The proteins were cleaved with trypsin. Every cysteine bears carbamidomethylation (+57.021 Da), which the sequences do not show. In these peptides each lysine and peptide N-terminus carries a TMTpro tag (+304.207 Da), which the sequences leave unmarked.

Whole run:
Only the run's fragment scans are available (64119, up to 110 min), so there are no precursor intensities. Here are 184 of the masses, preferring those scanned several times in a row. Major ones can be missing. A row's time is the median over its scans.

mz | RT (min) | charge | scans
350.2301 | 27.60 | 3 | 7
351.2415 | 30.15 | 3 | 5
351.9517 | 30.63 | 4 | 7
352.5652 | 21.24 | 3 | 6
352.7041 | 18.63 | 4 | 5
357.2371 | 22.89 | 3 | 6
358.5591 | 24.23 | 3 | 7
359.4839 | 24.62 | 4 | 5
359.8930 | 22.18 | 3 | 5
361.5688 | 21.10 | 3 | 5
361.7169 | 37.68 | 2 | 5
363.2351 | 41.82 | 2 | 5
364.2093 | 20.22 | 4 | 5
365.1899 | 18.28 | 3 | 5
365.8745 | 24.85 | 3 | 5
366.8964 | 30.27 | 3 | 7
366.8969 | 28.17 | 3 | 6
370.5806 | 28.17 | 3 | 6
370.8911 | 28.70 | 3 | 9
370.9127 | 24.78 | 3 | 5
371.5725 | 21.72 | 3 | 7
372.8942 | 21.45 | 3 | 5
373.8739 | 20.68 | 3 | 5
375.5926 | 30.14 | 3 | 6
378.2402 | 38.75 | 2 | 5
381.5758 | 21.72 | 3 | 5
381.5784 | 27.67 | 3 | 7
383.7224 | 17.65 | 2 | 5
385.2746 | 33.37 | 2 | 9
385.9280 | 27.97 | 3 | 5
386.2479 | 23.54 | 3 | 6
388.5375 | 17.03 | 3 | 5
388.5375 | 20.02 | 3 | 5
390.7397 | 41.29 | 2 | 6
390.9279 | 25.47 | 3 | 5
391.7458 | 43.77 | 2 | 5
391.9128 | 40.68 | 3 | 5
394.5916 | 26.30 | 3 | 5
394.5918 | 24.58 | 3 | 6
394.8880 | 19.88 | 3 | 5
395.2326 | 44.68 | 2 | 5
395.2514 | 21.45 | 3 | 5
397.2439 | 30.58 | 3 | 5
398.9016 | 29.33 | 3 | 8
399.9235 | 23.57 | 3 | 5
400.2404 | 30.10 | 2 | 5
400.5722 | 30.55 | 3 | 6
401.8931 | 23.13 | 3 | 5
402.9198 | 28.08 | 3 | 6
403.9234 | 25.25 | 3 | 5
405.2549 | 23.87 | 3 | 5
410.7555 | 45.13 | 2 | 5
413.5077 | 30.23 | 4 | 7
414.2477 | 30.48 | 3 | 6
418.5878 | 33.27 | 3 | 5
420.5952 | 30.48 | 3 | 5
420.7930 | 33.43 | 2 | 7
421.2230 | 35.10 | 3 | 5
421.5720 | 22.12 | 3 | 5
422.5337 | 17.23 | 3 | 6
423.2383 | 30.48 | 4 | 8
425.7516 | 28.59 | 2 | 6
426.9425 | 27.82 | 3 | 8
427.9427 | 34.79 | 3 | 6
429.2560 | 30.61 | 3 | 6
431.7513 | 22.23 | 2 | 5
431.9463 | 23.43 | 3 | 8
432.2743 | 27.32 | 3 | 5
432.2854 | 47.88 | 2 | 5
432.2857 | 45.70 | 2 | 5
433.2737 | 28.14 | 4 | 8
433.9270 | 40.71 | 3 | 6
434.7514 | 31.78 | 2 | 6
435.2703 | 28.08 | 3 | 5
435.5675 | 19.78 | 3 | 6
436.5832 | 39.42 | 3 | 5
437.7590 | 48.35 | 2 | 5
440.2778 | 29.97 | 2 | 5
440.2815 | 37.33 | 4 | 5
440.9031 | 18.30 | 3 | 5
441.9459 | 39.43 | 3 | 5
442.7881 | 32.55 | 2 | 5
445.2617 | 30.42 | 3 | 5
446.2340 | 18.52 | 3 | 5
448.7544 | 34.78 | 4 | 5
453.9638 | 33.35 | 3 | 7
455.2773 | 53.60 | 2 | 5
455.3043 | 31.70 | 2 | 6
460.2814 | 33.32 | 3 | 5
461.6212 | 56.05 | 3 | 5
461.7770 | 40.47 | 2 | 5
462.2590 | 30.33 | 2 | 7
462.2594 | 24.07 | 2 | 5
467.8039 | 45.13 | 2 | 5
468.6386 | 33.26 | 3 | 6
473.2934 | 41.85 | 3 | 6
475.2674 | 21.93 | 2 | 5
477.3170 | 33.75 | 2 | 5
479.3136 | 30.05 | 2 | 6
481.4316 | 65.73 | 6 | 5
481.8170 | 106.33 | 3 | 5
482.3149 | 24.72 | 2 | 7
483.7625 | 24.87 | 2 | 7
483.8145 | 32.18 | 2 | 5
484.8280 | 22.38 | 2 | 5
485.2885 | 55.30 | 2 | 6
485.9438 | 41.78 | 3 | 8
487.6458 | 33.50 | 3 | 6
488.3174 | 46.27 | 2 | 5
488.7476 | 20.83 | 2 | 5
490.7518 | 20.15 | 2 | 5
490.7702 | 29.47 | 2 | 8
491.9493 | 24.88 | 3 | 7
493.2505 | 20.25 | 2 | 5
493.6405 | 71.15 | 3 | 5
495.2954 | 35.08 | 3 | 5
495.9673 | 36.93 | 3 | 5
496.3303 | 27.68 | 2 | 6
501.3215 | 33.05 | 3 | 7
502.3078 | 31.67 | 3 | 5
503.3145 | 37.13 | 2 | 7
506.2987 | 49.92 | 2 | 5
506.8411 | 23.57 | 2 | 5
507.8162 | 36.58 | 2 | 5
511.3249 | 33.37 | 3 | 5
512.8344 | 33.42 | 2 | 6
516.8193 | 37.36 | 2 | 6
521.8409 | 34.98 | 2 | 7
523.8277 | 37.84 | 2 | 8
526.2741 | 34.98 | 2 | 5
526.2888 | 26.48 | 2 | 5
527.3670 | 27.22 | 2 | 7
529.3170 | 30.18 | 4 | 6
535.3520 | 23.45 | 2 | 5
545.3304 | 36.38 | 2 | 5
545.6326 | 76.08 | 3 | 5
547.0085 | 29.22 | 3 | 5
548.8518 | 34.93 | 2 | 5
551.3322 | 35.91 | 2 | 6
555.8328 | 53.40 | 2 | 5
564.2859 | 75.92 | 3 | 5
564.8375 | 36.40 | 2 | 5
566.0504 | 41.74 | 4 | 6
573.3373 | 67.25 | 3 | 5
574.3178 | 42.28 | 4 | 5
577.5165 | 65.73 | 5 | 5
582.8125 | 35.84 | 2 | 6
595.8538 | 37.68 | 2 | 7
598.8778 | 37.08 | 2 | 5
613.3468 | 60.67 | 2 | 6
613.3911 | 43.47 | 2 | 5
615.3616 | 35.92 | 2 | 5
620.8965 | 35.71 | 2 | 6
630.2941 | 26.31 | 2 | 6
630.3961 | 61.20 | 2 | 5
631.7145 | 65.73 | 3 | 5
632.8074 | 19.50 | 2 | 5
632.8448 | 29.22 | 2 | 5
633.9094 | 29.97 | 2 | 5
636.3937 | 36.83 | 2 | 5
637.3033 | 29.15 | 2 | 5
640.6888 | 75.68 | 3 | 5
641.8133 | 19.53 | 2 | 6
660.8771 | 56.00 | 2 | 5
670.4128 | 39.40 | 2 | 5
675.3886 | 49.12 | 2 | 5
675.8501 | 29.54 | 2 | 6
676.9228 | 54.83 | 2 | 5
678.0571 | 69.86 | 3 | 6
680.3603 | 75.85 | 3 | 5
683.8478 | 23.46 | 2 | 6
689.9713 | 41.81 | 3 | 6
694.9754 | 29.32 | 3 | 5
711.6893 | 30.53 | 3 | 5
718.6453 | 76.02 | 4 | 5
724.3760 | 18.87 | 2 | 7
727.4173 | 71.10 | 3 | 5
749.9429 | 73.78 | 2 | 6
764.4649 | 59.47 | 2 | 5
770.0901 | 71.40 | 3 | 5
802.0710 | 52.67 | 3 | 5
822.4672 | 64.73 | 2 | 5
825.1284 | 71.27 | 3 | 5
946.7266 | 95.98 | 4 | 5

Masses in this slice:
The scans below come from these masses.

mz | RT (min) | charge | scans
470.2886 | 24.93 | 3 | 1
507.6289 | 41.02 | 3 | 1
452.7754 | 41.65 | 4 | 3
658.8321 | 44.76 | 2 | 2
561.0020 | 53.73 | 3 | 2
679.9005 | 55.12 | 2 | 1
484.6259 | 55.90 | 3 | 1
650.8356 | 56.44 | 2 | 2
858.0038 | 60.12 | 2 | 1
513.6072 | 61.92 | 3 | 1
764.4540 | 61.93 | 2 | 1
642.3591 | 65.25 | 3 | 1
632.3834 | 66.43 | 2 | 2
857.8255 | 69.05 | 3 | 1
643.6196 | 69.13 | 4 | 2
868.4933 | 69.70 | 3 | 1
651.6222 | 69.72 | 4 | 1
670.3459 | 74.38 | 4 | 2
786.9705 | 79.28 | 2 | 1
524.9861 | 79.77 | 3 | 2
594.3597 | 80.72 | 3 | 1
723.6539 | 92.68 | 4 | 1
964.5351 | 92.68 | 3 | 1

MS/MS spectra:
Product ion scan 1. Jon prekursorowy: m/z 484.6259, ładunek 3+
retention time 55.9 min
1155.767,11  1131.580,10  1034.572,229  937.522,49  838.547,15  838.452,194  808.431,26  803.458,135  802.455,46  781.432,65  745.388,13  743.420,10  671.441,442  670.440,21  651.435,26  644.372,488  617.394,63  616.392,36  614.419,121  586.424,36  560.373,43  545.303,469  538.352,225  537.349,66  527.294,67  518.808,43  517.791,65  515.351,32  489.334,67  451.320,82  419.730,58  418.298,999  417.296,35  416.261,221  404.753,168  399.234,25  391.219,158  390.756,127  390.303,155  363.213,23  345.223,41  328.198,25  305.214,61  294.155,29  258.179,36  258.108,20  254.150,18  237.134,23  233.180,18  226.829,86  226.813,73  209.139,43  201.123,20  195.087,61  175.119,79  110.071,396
Peak identities:
- y1+, 175.12
- y3+, 345.22
- y4+, 416.26
- y5+, 545.30
- y6+, 644.37
- y7+, 781.43
- y7++, 391.22
- y8+, 838.45
- y8++, 419.73
- y9+, 937.52
- y10+, 1034.57
- y10++, 517.79
- b1+, 418.30
- b2+, 515.35
- b3+, 614.42
- b4+, 671.44
- b5++, 404.75
- b7++, 518.81
- y3-NH3+, 328.20
- y4-NH3+, 399.23
- y5-H2O+, 527.29
- a1+, 390.30
- a3+, 586.42
- internal GH, 195.09
- internal HV-CO, 209.14
- internal HV, 237.13
- internal PVG, 254.15
- internal EAG, 258.11
- internal VGH, 294.16
- imm. H, 110.07
- cleaved tag, 305.21
Peptide matches:
* IPVGHVEAGLR, probability 99%
Probable second peptide in the scan: IAAGADISK (3+), giving y1+ 451.32, b2+ 489.33, y2+ 538.35, b3+ 560.37, b4+ 617.39, y3+ 651.44, b6+ 803.46

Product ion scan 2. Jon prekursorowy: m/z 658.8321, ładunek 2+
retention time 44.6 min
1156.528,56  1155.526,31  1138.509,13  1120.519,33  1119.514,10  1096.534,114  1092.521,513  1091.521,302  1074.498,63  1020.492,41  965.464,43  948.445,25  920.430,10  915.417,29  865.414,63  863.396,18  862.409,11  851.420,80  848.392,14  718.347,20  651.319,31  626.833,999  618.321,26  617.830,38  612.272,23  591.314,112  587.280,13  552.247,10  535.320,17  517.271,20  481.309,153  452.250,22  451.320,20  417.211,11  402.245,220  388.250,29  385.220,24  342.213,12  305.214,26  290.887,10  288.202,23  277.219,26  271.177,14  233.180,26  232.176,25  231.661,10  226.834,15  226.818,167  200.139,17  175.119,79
Peak identities:
- y1+, 175.12
- y2+, 288.20
- y3+, 402.25
- y4+, 517.27
- y6+, 718.35
- y7+, 865.41
- b1+, 452.25
- b5+, 915.42
- y2-NH3+, 271.18
- y3-NH3+, 385.22
- y5-NH3+, 587.28
- y7-NH3+, 848.39
- b2-CH4SO+, 535.32
- b5-CH4SO+, 851.42
- b6-CH4SO+, 965.46
- parent-CH4SO++, 626.83
- cleaved tag, 305.21
Peptide matches:
* M[+15.9949]FNSDNLR, probability 90%

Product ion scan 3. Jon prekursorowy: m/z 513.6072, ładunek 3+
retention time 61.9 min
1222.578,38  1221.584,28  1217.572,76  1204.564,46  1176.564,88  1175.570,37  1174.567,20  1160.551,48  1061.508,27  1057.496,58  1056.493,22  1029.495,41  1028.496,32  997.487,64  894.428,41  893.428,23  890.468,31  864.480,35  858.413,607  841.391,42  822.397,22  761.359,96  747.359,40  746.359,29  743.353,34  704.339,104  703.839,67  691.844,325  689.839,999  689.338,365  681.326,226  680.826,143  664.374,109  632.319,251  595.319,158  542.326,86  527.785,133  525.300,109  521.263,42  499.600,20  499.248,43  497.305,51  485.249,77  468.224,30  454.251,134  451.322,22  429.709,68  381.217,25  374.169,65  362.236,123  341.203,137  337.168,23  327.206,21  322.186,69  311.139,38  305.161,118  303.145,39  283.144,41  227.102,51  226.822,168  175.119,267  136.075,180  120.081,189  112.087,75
Peak identities:
- y1+, 175.12
- y2+, 322.19
- y3+, 485.25
- y4+, 632.32
- y5+, 761.36
- y6+, 858.41
- y6++, 429.71
- b1+, 362.24
- b2+, 525.30
- b3++, 341.20
- b5++, 454.25
- b6++, 527.79
- y2-NH3+, 305.16
- y3-NH3+, 468.22
- y6-NH3+, 841.39
- y7-NH3+, 997.49
- y7-NH3++, 499.25
- y8-NH3+, 1160.55
- b3-NH3+, 664.37
- b4-NH3++, 381.22
- b5-NH3+, 890.47
- a2+, 497.31
- internal PQ[+0.9840], 227.10
- internal FY-CO, 283.14
- internal FY, 311.14
- internal PQ[+0.9840]F, 374.17
- imm. R-NH3, 112.09
- imm. F, 120.08
- imm. Y, 136.08
Peptide matches:
* GYRPQ[+0.9840]FYFR, probability 99%

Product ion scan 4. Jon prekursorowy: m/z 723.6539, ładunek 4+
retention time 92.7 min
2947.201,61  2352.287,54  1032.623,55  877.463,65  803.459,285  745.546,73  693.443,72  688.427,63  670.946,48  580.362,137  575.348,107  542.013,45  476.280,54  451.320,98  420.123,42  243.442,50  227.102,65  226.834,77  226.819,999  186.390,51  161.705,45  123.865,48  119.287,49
Peak identities:
- y1+, 451.32
- y2+, 580.36
- y3+, 693.44
- y6+, 1032.62
- b2+, 476.28
- b3+, 575.35
- b4+, 688.43
- b5+, 803.46
Peptide matches:
* GNVIDPLDM[+15.9949]VDGISLPELLEK, probability 90%

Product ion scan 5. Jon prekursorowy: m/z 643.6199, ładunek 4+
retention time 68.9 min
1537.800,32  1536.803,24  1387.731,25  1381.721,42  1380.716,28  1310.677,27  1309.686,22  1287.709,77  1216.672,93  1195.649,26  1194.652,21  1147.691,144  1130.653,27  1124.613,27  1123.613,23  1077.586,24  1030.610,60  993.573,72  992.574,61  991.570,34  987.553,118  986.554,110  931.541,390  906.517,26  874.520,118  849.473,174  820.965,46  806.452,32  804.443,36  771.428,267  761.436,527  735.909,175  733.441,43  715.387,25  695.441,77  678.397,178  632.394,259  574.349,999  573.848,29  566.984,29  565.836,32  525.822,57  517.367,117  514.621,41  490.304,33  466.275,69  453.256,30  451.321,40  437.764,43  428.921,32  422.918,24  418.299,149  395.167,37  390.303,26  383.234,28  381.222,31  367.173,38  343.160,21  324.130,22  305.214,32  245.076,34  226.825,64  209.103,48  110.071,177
Peak identities:
- y1+, 451.32
- y3+, 695.44
- y6++, 490.30
- y7++, 525.82
- y8+, 1147.69
- y8++, 574.35
- y8+++, 383.23
- y9+++, 428.92
- y10++, 678.40
- y11++, 735.91
- y12++, 771.43
- y12+++, 514.62
- y13++, 820.97
- y14++, 849.47
- y18++, 1077.59
- b1+, 418.30
- b2+, 517.37
- b3+, 632.39
- b4+, 761.44
- b5+, 874.52
- b6+, 931.54
- b7+, 1030.61
- b9+, 1216.67
- b10+, 1287.71
- y8-NH3+, 1130.65
- y8-NH3++, 565.84
- a1+, 390.30
- a4+, 733.44
- internal AH, 209.10
- internal DE, 245.08
- internal DAH, 324.13
- internal GVAD, 343.16
- internal ADAH, 395.17
- internal PAGAR, 453.26
- imm. H, 110.07
- cleaved tag, 305.21
Peptide matches:
* IVDELGVADAHPAGARPFK, probability 99%

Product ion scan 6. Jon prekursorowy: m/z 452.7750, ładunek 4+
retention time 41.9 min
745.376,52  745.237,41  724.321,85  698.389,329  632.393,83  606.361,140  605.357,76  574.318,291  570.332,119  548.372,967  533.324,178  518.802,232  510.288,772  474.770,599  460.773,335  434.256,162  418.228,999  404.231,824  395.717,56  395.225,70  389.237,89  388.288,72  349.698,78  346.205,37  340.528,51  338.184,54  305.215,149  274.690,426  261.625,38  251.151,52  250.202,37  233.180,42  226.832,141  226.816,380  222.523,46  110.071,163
Peak identities:
- y2+, 548.37
- y2++, 274.69
- b2+, 570.33
- b3+, 698.39
- b3++, 349.70
- b4++, 418.23
- b5++, 474.77
- b6++, 510.29
- b6+++, 340.53
- b7++, 574.32
- internal HL, 251.15
- imm. H, 110.07
- cleaved tag, 305.22
Peptide matches:
* HQQHLAQLPK, probability 99%

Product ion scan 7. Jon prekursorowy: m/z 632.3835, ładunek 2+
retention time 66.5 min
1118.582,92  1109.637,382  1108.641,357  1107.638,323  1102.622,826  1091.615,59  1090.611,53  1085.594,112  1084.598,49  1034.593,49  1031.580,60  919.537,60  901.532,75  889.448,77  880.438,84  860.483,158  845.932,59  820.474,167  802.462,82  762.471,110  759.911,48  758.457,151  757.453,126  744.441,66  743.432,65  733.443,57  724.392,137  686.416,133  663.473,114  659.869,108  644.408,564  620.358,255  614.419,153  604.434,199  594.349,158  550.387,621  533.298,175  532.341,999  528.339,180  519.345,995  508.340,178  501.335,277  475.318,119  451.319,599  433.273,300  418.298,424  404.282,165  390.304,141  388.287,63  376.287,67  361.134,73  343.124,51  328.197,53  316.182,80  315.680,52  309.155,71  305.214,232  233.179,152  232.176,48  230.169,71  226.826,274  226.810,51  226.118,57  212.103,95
Peak identities:
- y6+, 644.41
- y8+, 860.48
- b1+, 404.28
- b3+, 620.36
- b4+, 733.44
- b5+, 820.47
- b6+, 919.54
- y3-NH3+, 328.20
- b5-H2O+, 802.46
- b6-H2O+, 901.53
- a1+, 376.29
- cleaved tag, 305.21
Peptide matches:
* VTDISVLGR, probability 90%

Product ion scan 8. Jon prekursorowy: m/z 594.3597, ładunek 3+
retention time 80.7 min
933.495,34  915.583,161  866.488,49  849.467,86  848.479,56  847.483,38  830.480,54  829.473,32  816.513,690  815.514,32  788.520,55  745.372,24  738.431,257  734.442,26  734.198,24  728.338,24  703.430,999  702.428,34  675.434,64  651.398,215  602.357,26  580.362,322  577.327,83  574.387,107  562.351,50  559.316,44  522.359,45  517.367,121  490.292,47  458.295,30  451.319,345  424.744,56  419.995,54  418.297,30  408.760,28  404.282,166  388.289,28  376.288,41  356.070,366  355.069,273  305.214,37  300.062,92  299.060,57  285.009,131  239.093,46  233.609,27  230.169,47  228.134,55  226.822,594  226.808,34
Peak identities:
- y1+, 451.32
- y2+, 580.36
- y3+, 651.40
- y4+, 738.43
- y5+, 866.49
- b1+, 404.28
- b2+, 517.37
- b3+, 574.39
- b4+, 703.43
- b5+, 816.51
- b6+, 915.58
- y2-H2O+, 562.35
- y5-H2O+, 848.48
- y5-NH3+, 849.47
- y5-H2O++, 424.74
- a1+, 376.29
- a4+, 675.43
- a5+, 788.52
- internal VQ, 228.13
- cleaved tag, 305.21
Peptide matches:
* VLGEIVQSAQ[+0.9840]K, probability 99%

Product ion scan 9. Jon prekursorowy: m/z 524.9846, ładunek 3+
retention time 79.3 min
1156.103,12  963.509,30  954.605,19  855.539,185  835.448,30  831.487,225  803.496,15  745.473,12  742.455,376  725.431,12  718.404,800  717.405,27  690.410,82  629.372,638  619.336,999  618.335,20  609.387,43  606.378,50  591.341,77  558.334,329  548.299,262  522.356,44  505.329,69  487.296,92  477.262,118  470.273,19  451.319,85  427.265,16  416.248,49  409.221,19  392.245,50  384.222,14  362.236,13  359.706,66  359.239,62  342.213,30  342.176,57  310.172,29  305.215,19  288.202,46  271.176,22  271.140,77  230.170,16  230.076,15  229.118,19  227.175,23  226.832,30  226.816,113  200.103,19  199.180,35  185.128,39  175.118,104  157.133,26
Peak identities:
- y1+, 175.12
- y2+, 288.20
- y3+, 359.24
- y4+, 487.30
- y5+, 558.33
- y6+, 629.37
- y7+, 742.46
- y8+, 855.54
- y9+, 954.61
- b1+, 362.24
- b2+, 477.26
- b3+, 548.30
- b4+, 619.34
- b5+, 718.40
- b6+, 831.49
- y2-NH3+, 271.18
- y3-NH3+, 342.21
- y4-NH3+, 470.27
- y7-NH3+, 725.43
- a4+, 591.34
- a5+, 690.41
- a6+, 803.50
- internal LA-CO, 157.13
- internal LA, 185.13
- internal LL-CO, 199.18
- internal AQ, 200.10
- internal LL, 227.18
- internal AAQ, 271.14
- internal AAQA, 342.18
- internal LAAQ, 384.22
- cleaved tag, 305.22
Peptide matches:
* GDAAVLLAAQAIR, probability 99%
Probable second peptide in the scan: SLTNDQIVEALSAK (4+), giving y1+ 451.32, b2+ 505.33, y2+ 522.36, b3+ 606.38, y3+ 609.39, b5+ 835.45, b6+ 963.51

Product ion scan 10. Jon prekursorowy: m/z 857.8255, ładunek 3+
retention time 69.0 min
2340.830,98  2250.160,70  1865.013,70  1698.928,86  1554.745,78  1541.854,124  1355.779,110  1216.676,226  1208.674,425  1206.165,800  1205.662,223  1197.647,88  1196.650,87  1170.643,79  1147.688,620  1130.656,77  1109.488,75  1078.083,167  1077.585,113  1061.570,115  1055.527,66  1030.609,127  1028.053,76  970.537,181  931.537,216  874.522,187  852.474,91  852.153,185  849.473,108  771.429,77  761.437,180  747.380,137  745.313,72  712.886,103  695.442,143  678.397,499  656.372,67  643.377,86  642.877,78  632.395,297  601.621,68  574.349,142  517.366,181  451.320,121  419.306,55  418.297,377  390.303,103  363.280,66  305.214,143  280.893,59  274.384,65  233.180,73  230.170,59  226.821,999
The same neutral mass as scan 5, in a different charge state and at about the same time. Recurring here: scan 5's y1+, y3+, y8+, y8++, y10++, y12++, y14++ and y18++.
Peak identities:
- y1+, 451.32
- y3+, 695.44
- y8+, 1147.69
- y8++, 574.35
- y9++, 642.88
- y10+, 1355.78
- y10++, 678.40
- y12+, 1541.85
- y12++, 771.43
- y14++, 849.47
- y16++, 970.54
- y17++, 1028.05
- y18++, 1077.59
- b1+, 418.30
- b2+, 517.37
- b3+, 632.40
- b4+, 761.44
- b5+, 874.52
- b6+, 931.54
- b7+, 1030.61
- b9+, 1216.68
- b11++, 712.89
- y8-NH3+, 1130.66
- a1+, 390.30
- parent-NH3+++, 852.15
- cleaved tag, 305.21
- y9++ iso1, 643.38
- y18++ iso1, 1078.08
Peptide matches:
* IVDELGVADAHPAGARPFK, probability 99%

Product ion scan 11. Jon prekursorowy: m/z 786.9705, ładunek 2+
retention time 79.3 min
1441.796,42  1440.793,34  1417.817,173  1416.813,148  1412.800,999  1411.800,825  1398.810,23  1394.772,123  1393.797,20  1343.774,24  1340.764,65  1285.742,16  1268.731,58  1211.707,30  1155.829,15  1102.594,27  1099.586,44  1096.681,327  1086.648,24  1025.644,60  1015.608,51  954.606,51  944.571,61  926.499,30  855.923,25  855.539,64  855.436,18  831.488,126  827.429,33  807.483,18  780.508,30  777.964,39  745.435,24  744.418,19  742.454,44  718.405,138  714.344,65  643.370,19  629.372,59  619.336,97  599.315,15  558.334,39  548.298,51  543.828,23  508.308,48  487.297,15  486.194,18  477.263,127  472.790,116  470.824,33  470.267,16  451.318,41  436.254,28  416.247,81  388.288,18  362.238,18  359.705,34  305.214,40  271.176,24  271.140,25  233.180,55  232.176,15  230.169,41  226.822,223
Same neutral mass as scan 9, at another charge and at about the same time. Shared peaks include scan 9's b5+, b6+, y4+, y5+, y6+, y7+, y8+ and y9+.
Peak identities:
- y4+, 487.30
- y5+, 558.33
- y6+, 629.37
- y7+, 742.45
- y8+, 855.54
- y9+, 954.61
- y10+, 1025.64
- y11+, 1096.68
- y12+, 1211.71
- b1+, 362.24
- b2+, 477.26
- b3+, 548.30
- b4+, 619.34
- b5+, 718.41
- b6+, 831.49
- b7+, 944.57
- b8+, 1015.61
- b9+, 1086.65
- b11+, 1285.74
- y2-NH3+, 271.18
- y4-NH3+, 470.27
- parent-H2O++, 777.96
- internal AAQ, 271.14
- cleaved tag, 305.21
Peptide matches:
* GDAAVLLAAQAIR, probability 99%

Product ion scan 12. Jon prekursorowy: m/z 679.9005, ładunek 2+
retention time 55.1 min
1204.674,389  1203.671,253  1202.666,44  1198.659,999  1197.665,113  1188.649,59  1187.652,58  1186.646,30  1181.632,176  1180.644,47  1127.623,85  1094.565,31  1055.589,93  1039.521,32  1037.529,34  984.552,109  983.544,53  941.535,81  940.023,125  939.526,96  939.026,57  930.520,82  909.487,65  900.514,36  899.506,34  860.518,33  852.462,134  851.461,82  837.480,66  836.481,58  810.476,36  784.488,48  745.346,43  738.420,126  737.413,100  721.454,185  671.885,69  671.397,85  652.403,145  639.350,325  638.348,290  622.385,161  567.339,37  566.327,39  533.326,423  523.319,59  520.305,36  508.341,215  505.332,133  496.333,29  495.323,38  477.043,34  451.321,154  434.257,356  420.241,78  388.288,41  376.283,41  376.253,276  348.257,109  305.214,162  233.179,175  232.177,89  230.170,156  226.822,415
Peak identities:
- y1+, 451.32
- y2+, 508.34
- y3+, 622.39
- y4+, 721.45
- y5+, 836.48
- y6+, 983.54
- b1+, 376.25
- b2+, 523.32
- b3+, 638.35
- b4+, 737.41
- b5+, 851.46
- a1+, 348.26
- a2+, 495.32
- cleaved tag, 305.21
Peptide matches:
* AFDVNGK, probability 99%

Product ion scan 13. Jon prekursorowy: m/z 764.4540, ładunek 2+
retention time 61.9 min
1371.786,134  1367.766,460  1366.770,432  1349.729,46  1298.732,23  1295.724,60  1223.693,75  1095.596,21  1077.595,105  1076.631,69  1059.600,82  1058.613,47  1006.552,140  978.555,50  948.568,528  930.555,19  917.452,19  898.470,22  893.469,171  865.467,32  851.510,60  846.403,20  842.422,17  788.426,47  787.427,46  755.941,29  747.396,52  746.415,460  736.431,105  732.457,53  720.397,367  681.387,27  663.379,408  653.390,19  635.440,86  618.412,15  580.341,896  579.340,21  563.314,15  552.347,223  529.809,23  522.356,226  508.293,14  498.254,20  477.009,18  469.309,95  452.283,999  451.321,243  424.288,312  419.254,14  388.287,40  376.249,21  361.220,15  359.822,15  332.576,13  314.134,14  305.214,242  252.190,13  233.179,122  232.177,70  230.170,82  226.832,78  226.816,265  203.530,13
Peak identities:
- y1+, 451.32
- y2+, 522.36
- y3+, 635.44
- y5+, 851.51
- y6+, 948.57
- y7+, 1076.63
- b1+, 452.28
- b2+, 580.34
- b5+, 893.47
- b6+, 1006.55
- b7+, 1077.60
- y3-NH3+, 618.41
- y6-H2O+, 930.56
- y7-H2O+, 1058.61
- y7-H2O++, 529.81
- b2-NH3+, 563.31
- b4-H2O+, 746.42
- b4-NH3+, 747.40
- a1+, 424.29
- a2+, 552.35
- a6+, 978.56
- parent-NH3++, 755.94
- internal PSE, 314.13
- internal PSEIA, 498.25
- cleaved tag, 305.21
Peptide matches:
* FQPSEIAK, probability 99%

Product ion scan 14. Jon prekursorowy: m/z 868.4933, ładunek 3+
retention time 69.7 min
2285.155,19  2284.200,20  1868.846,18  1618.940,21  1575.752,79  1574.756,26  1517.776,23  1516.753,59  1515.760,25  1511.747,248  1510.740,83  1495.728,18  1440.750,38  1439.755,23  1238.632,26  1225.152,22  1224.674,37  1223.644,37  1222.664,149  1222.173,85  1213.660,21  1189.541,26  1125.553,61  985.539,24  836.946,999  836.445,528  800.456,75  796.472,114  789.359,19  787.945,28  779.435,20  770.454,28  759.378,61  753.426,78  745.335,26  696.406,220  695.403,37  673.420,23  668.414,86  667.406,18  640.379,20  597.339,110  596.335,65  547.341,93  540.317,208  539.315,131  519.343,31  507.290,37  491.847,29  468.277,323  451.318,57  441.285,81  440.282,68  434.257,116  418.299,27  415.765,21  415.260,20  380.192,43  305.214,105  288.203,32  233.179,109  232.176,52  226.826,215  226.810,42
Peak identities:
- y1+, 451.32
- y3++, 491.85
- y6++, 673.42
- y9+, 1618.94
- b2+, 507.29
- b4+, 759.38
- b4++, 380.19
- b6+, 985.54
- cleaved tag, 305.21
Peptide matches:
* AMHDIIASDTFDKVK, probability 90%

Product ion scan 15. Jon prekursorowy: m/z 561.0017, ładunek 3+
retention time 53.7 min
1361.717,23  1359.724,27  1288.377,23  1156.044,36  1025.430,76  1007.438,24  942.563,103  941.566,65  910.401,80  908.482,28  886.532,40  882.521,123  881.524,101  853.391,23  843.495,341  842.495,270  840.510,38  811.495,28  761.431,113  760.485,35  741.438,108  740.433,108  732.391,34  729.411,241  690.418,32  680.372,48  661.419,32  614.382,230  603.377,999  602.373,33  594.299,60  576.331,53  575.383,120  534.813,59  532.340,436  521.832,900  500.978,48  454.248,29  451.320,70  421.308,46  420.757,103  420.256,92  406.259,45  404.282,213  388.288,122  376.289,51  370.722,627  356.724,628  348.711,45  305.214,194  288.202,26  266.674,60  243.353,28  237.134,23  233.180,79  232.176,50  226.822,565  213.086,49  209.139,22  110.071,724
Peak identities:
- y2+, 614.38
- y3+, 729.41
- y4+, 842.50
- y5+, 941.57
- b1+, 404.28
- b2+, 532.34
- b3+, 603.38
- b4+, 740.43
- b4++, 370.72
- b5++, 420.26
- a1+, 376.29
- a3+, 575.38
- internal HV-CO, 209.14
- internal HV, 237.13
- internal IDK, 661.42
- internal VIDK, 760.49
- imm. H, 110.07
- cleaved tag, 305.21
Peptide matches:
* VQAHVIDKY, probability 99%

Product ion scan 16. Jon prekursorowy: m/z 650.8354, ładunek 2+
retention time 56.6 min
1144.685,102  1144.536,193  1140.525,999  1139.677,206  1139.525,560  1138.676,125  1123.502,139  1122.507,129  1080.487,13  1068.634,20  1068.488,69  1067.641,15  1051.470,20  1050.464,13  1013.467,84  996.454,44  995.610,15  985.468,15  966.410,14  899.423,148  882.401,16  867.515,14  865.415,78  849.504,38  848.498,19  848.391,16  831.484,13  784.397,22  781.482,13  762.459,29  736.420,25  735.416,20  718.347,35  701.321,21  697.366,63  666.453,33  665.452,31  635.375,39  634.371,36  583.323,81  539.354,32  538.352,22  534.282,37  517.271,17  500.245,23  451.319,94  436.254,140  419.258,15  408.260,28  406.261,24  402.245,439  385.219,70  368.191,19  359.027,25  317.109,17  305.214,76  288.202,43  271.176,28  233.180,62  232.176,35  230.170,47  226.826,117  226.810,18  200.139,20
Compared with scan 2, the neutral mass is about 15.99 Da lighter. The peaks in common include that scan's y2+, y3+, y4+, y6+ and y7+. Moved by the same mass: that scan's b1+ to 436.25, b5+ to 899.42.
Peak identities:
- y2+, 288.20
- y3+, 402.25
- y4+, 517.27
- y6+, 718.35
- y7+, 865.42
- b1+, 436.25
- b2+, 583.32
- b3+, 697.37
- b4+, 784.40
- b5+, 899.42
- b6+, 1013.47
- y2-NH3+, 271.18
- y3-NH3+, 385.22
- y4-NH3+, 500.25
- y6-NH3+, 701.32
- y7-NH3+, 848.39
- b5-NH3+, 882.40
- a1+, 408.26
- a6+, 985.47
- internal NSD, 317.11
- cleaved tag, 305.21
Peptide matches:
* MFNSDNLR, probability 99%

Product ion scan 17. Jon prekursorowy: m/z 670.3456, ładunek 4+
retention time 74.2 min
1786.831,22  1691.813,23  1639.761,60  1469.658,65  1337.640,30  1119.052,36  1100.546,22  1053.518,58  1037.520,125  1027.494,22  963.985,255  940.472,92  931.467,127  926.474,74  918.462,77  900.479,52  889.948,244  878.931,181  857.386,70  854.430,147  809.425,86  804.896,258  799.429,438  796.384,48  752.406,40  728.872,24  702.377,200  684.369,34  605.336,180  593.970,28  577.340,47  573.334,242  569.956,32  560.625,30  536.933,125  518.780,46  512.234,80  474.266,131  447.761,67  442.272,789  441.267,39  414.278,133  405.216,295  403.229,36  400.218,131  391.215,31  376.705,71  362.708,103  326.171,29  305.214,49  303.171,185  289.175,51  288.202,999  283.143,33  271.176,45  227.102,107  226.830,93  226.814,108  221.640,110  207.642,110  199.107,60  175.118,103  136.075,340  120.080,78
Peak identities:
- y1+, 175.12
- y2+, 288.20
- y3+, 403.23
- y4+, 474.27
- y5+, 573.33
- y6+, 702.38
- y7+, 799.43
- y7++, 400.22
- y8+, 900.48
- y13++, 728.87
- y15++, 878.93
- y17++, 963.99
- y18++, 1037.52
- y19++, 1119.05
- b1+, 442.27
- b1++, 221.64
- b2+, 605.34
- b2++, 303.17
- b3+, 752.41
- b3++, 376.71
- b4+, 809.43
- b4++, 405.22
- b6++, 518.78
- b10++, 804.90
- b10+++, 536.93
- b11++, 854.43
- b11+++, 569.96
- b12++, 889.95
- b13++, 940.47
- b15++, 1053.52
- y2-NH3+, 271.18
- y6-H2O+, 684.37
- y7-H2O++, 391.22
- y16-H2O++, 926.47
- b10-NH3++, 796.38
- b13-H2O++, 931.47
- a1+, 414.28
- a2+, 577.34
- internal TP, 199.11
- internal PE, 227.10
- internal PEV, 326.17
- internal PEVAD, 512.23
- imm. F, 120.08
- imm. Y, 136.08
- cleaved tag, 305.21
Peptide matches:
* HYFGINWDRDVATPEVADIR, probability 99%

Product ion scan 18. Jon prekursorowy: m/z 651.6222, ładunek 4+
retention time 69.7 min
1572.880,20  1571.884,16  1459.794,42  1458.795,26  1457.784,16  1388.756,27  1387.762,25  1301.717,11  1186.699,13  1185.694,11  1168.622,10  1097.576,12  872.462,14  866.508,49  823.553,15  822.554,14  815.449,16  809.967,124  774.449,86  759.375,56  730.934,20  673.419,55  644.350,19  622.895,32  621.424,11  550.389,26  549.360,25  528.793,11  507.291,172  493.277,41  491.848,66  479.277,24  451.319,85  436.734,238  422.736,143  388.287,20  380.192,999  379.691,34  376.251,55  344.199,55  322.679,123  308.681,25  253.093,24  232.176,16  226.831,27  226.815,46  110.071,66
Same neutral mass as scan 14, in a different charge state and at about the same time. The peaks in common include scan 14's b2+, b4+, b4++, y1+, y3++ and y6++.
Peak identities:
- y1+, 451.32
- y2+, 550.39
- y3++, 491.85
- y4++, 549.36
- y5++, 622.90
- y6++, 673.42
- y7++, 730.93
- y8++, 774.45
- y9++, 809.97
- y10++, 866.51
- b1+, 376.25
- b2+, 507.29
- b3+, 644.35
- b3++, 322.68
- b4+, 759.38
- b4++, 380.19
- b5+, 872.46
- b5++, 436.73
- b6++, 493.28
- b7++, 528.79
- internal HD, 253.09
- imm. H, 110.07
Peptide matches:
* AMHDIIASDTFDKVK, probability 99%

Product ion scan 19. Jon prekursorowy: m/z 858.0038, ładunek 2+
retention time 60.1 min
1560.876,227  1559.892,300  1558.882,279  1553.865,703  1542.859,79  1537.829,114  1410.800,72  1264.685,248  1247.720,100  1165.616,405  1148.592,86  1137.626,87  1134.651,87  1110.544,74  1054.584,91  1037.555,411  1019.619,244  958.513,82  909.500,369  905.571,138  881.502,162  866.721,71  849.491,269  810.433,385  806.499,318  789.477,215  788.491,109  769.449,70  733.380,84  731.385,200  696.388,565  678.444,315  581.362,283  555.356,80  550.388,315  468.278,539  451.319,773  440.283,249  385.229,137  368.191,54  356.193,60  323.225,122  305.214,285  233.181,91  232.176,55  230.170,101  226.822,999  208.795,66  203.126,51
Peak identities:
- y1+, 451.32
- y2+, 550.39
- y3+, 678.44
- y4+, 806.50
- y5+, 905.57
- y6+, 1019.62
- y7+, 1134.65
- y8+, 1247.72
- b1+, 468.28
- b2+, 581.36
- b3+, 696.39
- b4+, 810.43
- b5+, 909.50
- b6+, 1037.56
- b7+, 1165.62
- b8+, 1264.69
- y4-H2O+, 788.49
- y4-NH3+, 789.48
- b7-NH3+, 1148.59
- a1+, 440.28
- a5+, 881.50
- a7+, 1137.63
- parent-NH3++, 849.49
- internal VQQ, 356.19
- cleaved tag, 305.21
Peptide matches:
* YLDNVQQVK, probability 99%

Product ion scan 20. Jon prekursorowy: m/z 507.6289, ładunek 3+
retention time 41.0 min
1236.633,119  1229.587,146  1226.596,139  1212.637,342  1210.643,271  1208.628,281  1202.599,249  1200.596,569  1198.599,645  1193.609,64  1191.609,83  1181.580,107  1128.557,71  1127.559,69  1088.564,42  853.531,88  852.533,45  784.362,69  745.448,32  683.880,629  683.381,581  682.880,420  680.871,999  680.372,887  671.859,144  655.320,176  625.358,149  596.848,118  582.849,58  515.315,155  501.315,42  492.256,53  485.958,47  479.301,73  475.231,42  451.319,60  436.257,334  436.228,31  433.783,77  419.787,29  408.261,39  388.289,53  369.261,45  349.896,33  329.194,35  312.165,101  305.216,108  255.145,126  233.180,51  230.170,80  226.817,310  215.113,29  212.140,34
Peak identities:
- y3+, 329.19
- y4+, 492.26
- y5+, 655.32
- y6+, 784.36
- b1++, 369.26
- b2++, 433.78
- b3++, 515.32
- b4++, 596.85
- b5++, 625.36
- y2-NH3+, 255.15
- y3-NH3+, 312.17
- y4-NH3+, 475.23
- cleaved tag, 305.22
Peptide matches:
* KEYYGPR, probability 90%

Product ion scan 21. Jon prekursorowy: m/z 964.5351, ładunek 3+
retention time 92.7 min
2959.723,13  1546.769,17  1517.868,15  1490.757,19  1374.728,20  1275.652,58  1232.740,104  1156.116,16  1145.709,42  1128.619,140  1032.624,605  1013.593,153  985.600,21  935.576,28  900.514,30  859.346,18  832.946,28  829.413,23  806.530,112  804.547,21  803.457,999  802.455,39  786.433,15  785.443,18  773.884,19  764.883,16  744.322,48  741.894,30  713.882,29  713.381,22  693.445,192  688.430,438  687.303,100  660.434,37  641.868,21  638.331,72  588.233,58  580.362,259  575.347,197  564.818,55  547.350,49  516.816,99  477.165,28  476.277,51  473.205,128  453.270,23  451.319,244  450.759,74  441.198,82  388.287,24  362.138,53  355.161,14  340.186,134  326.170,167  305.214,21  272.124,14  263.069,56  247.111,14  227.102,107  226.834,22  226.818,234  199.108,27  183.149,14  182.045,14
The same neutral mass as scan 4, in a different charge state and at about the same time. Recurring here: scan 4's b2+, b3+, b4+, b5+, y1+, y2+, y3+ and y6+.
Peak identities:
- y1+, 451.32
- y2+, 580.36
- y3+, 693.45
- y4+, 806.53
- y5+, 935.58
- y6+, 1032.62
- y6++, 516.82
- y7+, 1145.71
- y8+, 1232.74
- y11+, 1517.87
- b2+, 476.28
- b3+, 575.35
- b4+, 688.43
- b5+, 803.46
- b6+, 900.51
- b7+, 1013.59
- b8+, 1128.62
- b9+, 1275.65
- b10+, 1374.73
- b12+, 1546.77
- b5-H2O+, 785.44
- b5-NH3+, 786.43
- a3+, 547.35
- a4+, 660.43
- a7+, 985.60
- internal PE-CO, 199.11
- internal PE, 227.10
- internal M[+15.9949]V, 247.11
- internal DM[+15.9949], 263.07
- internal VDG, 272.12
- internal IDP, 326.17
- internal LPE, 340.19
- internal DM[+15.9949]V, 362.14
- internal DPLD, 441.20
- internal LPEL, 453.27
- internal PLDM[+15.9949], 473.21
- internal DM[+15.9949]VD, 477.17
- internal PLDM[+15.9949]VD, 687.30
- cleaved tag, 305.21
Peptide matches:
* GNVIDPLDM[+15.9949]VDGISLPELLEK, probability 99%

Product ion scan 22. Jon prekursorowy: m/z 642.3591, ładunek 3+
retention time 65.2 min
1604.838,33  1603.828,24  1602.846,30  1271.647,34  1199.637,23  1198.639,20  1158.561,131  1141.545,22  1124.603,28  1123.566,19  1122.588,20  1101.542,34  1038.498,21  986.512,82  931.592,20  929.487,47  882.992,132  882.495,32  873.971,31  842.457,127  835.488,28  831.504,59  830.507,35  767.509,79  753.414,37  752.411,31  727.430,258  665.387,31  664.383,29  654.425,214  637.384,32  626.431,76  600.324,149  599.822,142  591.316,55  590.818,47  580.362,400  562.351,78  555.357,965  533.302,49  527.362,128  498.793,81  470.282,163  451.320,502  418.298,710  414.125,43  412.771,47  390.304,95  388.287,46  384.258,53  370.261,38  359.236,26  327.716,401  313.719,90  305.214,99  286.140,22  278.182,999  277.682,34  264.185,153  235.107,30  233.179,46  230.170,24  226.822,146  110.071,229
Peak identities:
- y1+, 451.32
- y2+, 580.36
- y3+, 727.43
- y4+, 842.46
- y5+, 929.49
- y6+, 986.51
- y7+, 1101.54
- y8+, 1158.56
- y9+, 1271.65
- b1+, 418.30
- b2+, 555.36
- b2++, 278.18
- b3+, 654.43
- b3++, 327.72
- b4+, 767.51
- b4++, 384.26
- b5++, 412.77
- b6++, 470.28
- b7++, 498.79
- b9+, 1198.64
- b9++, 599.82
- y2-H2O+, 562.35
- b8-H2O++, 533.30
- b9-H2O++, 590.82
- a1+, 390.30
- a2+, 527.36
- a3+, 626.43
- internal LGD, 286.14
- imm. H, 110.07
- cleaved tag, 305.21
- b9-H2O++ iso1, 591.32
- b9++ iso1, 600.32
- b9+ iso1, 1199.64
Peptide matches:
* LHVLGDGSDFEK, probability 99%

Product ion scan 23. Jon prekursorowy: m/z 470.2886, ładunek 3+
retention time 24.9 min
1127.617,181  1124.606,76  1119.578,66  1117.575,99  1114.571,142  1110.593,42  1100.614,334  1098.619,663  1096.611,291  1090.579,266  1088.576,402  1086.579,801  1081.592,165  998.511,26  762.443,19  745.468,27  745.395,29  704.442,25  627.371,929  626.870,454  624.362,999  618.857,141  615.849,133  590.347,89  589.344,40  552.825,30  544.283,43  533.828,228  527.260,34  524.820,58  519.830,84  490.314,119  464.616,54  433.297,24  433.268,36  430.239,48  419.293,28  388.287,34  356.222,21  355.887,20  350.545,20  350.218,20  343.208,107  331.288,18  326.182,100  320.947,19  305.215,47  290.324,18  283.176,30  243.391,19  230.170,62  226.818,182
Peak identities:
- y3+, 343.21
- y4+, 430.24
- y5+, 544.28
- b1+, 433.27
- b3++, 490.31
- b4++, 533.83
- y3-NH3+, 326.18
- y5-NH3+, 527.26
- b4-H2O++, 524.82
- parent-NH3+++, 464.62
- cleaved tag, 305.22
Peptide matches:
* QKNSPAR, probability 90%

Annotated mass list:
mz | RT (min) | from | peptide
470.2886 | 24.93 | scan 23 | QKNSPAR
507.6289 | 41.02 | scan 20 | KEYYGPR
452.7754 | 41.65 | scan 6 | HQQHLAQLPK
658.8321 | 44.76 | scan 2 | M[+15.9949]FNSDNLR
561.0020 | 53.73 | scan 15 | VQAHVIDKY
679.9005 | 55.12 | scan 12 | AFDVNGK
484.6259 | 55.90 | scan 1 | IPVGHVEAGLR
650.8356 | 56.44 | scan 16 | MFNSDNLR
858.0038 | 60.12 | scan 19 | YLDNVQQVK
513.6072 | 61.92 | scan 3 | GYRPQ[+0.9840]FYFR
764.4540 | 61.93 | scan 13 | FQPSEIAK
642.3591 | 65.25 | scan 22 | LHVLGDGSDFEK
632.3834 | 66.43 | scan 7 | VTDISVLGR
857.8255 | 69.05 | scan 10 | IVDELGVADAHPAGARPFK
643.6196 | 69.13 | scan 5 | IVDELGVADAHPAGARPFK
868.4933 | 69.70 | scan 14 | AMHDIIASDTFDKVK
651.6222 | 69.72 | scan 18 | AMHDIIASDTFDKVK
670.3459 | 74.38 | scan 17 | HYFGINWDRDVATPEVADIR
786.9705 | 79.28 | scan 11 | GDAAVLLAAQAIR
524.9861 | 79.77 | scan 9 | GDAAVLLAAQAIR
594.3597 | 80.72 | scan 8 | VLGEIVQSAQ[+0.9840]K
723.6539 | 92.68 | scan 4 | GNVIDPLDM[+15.9949]VDGISLPELLEK
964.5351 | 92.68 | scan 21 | GNVIDPLDM[+15.9949]VDGISLPELLEK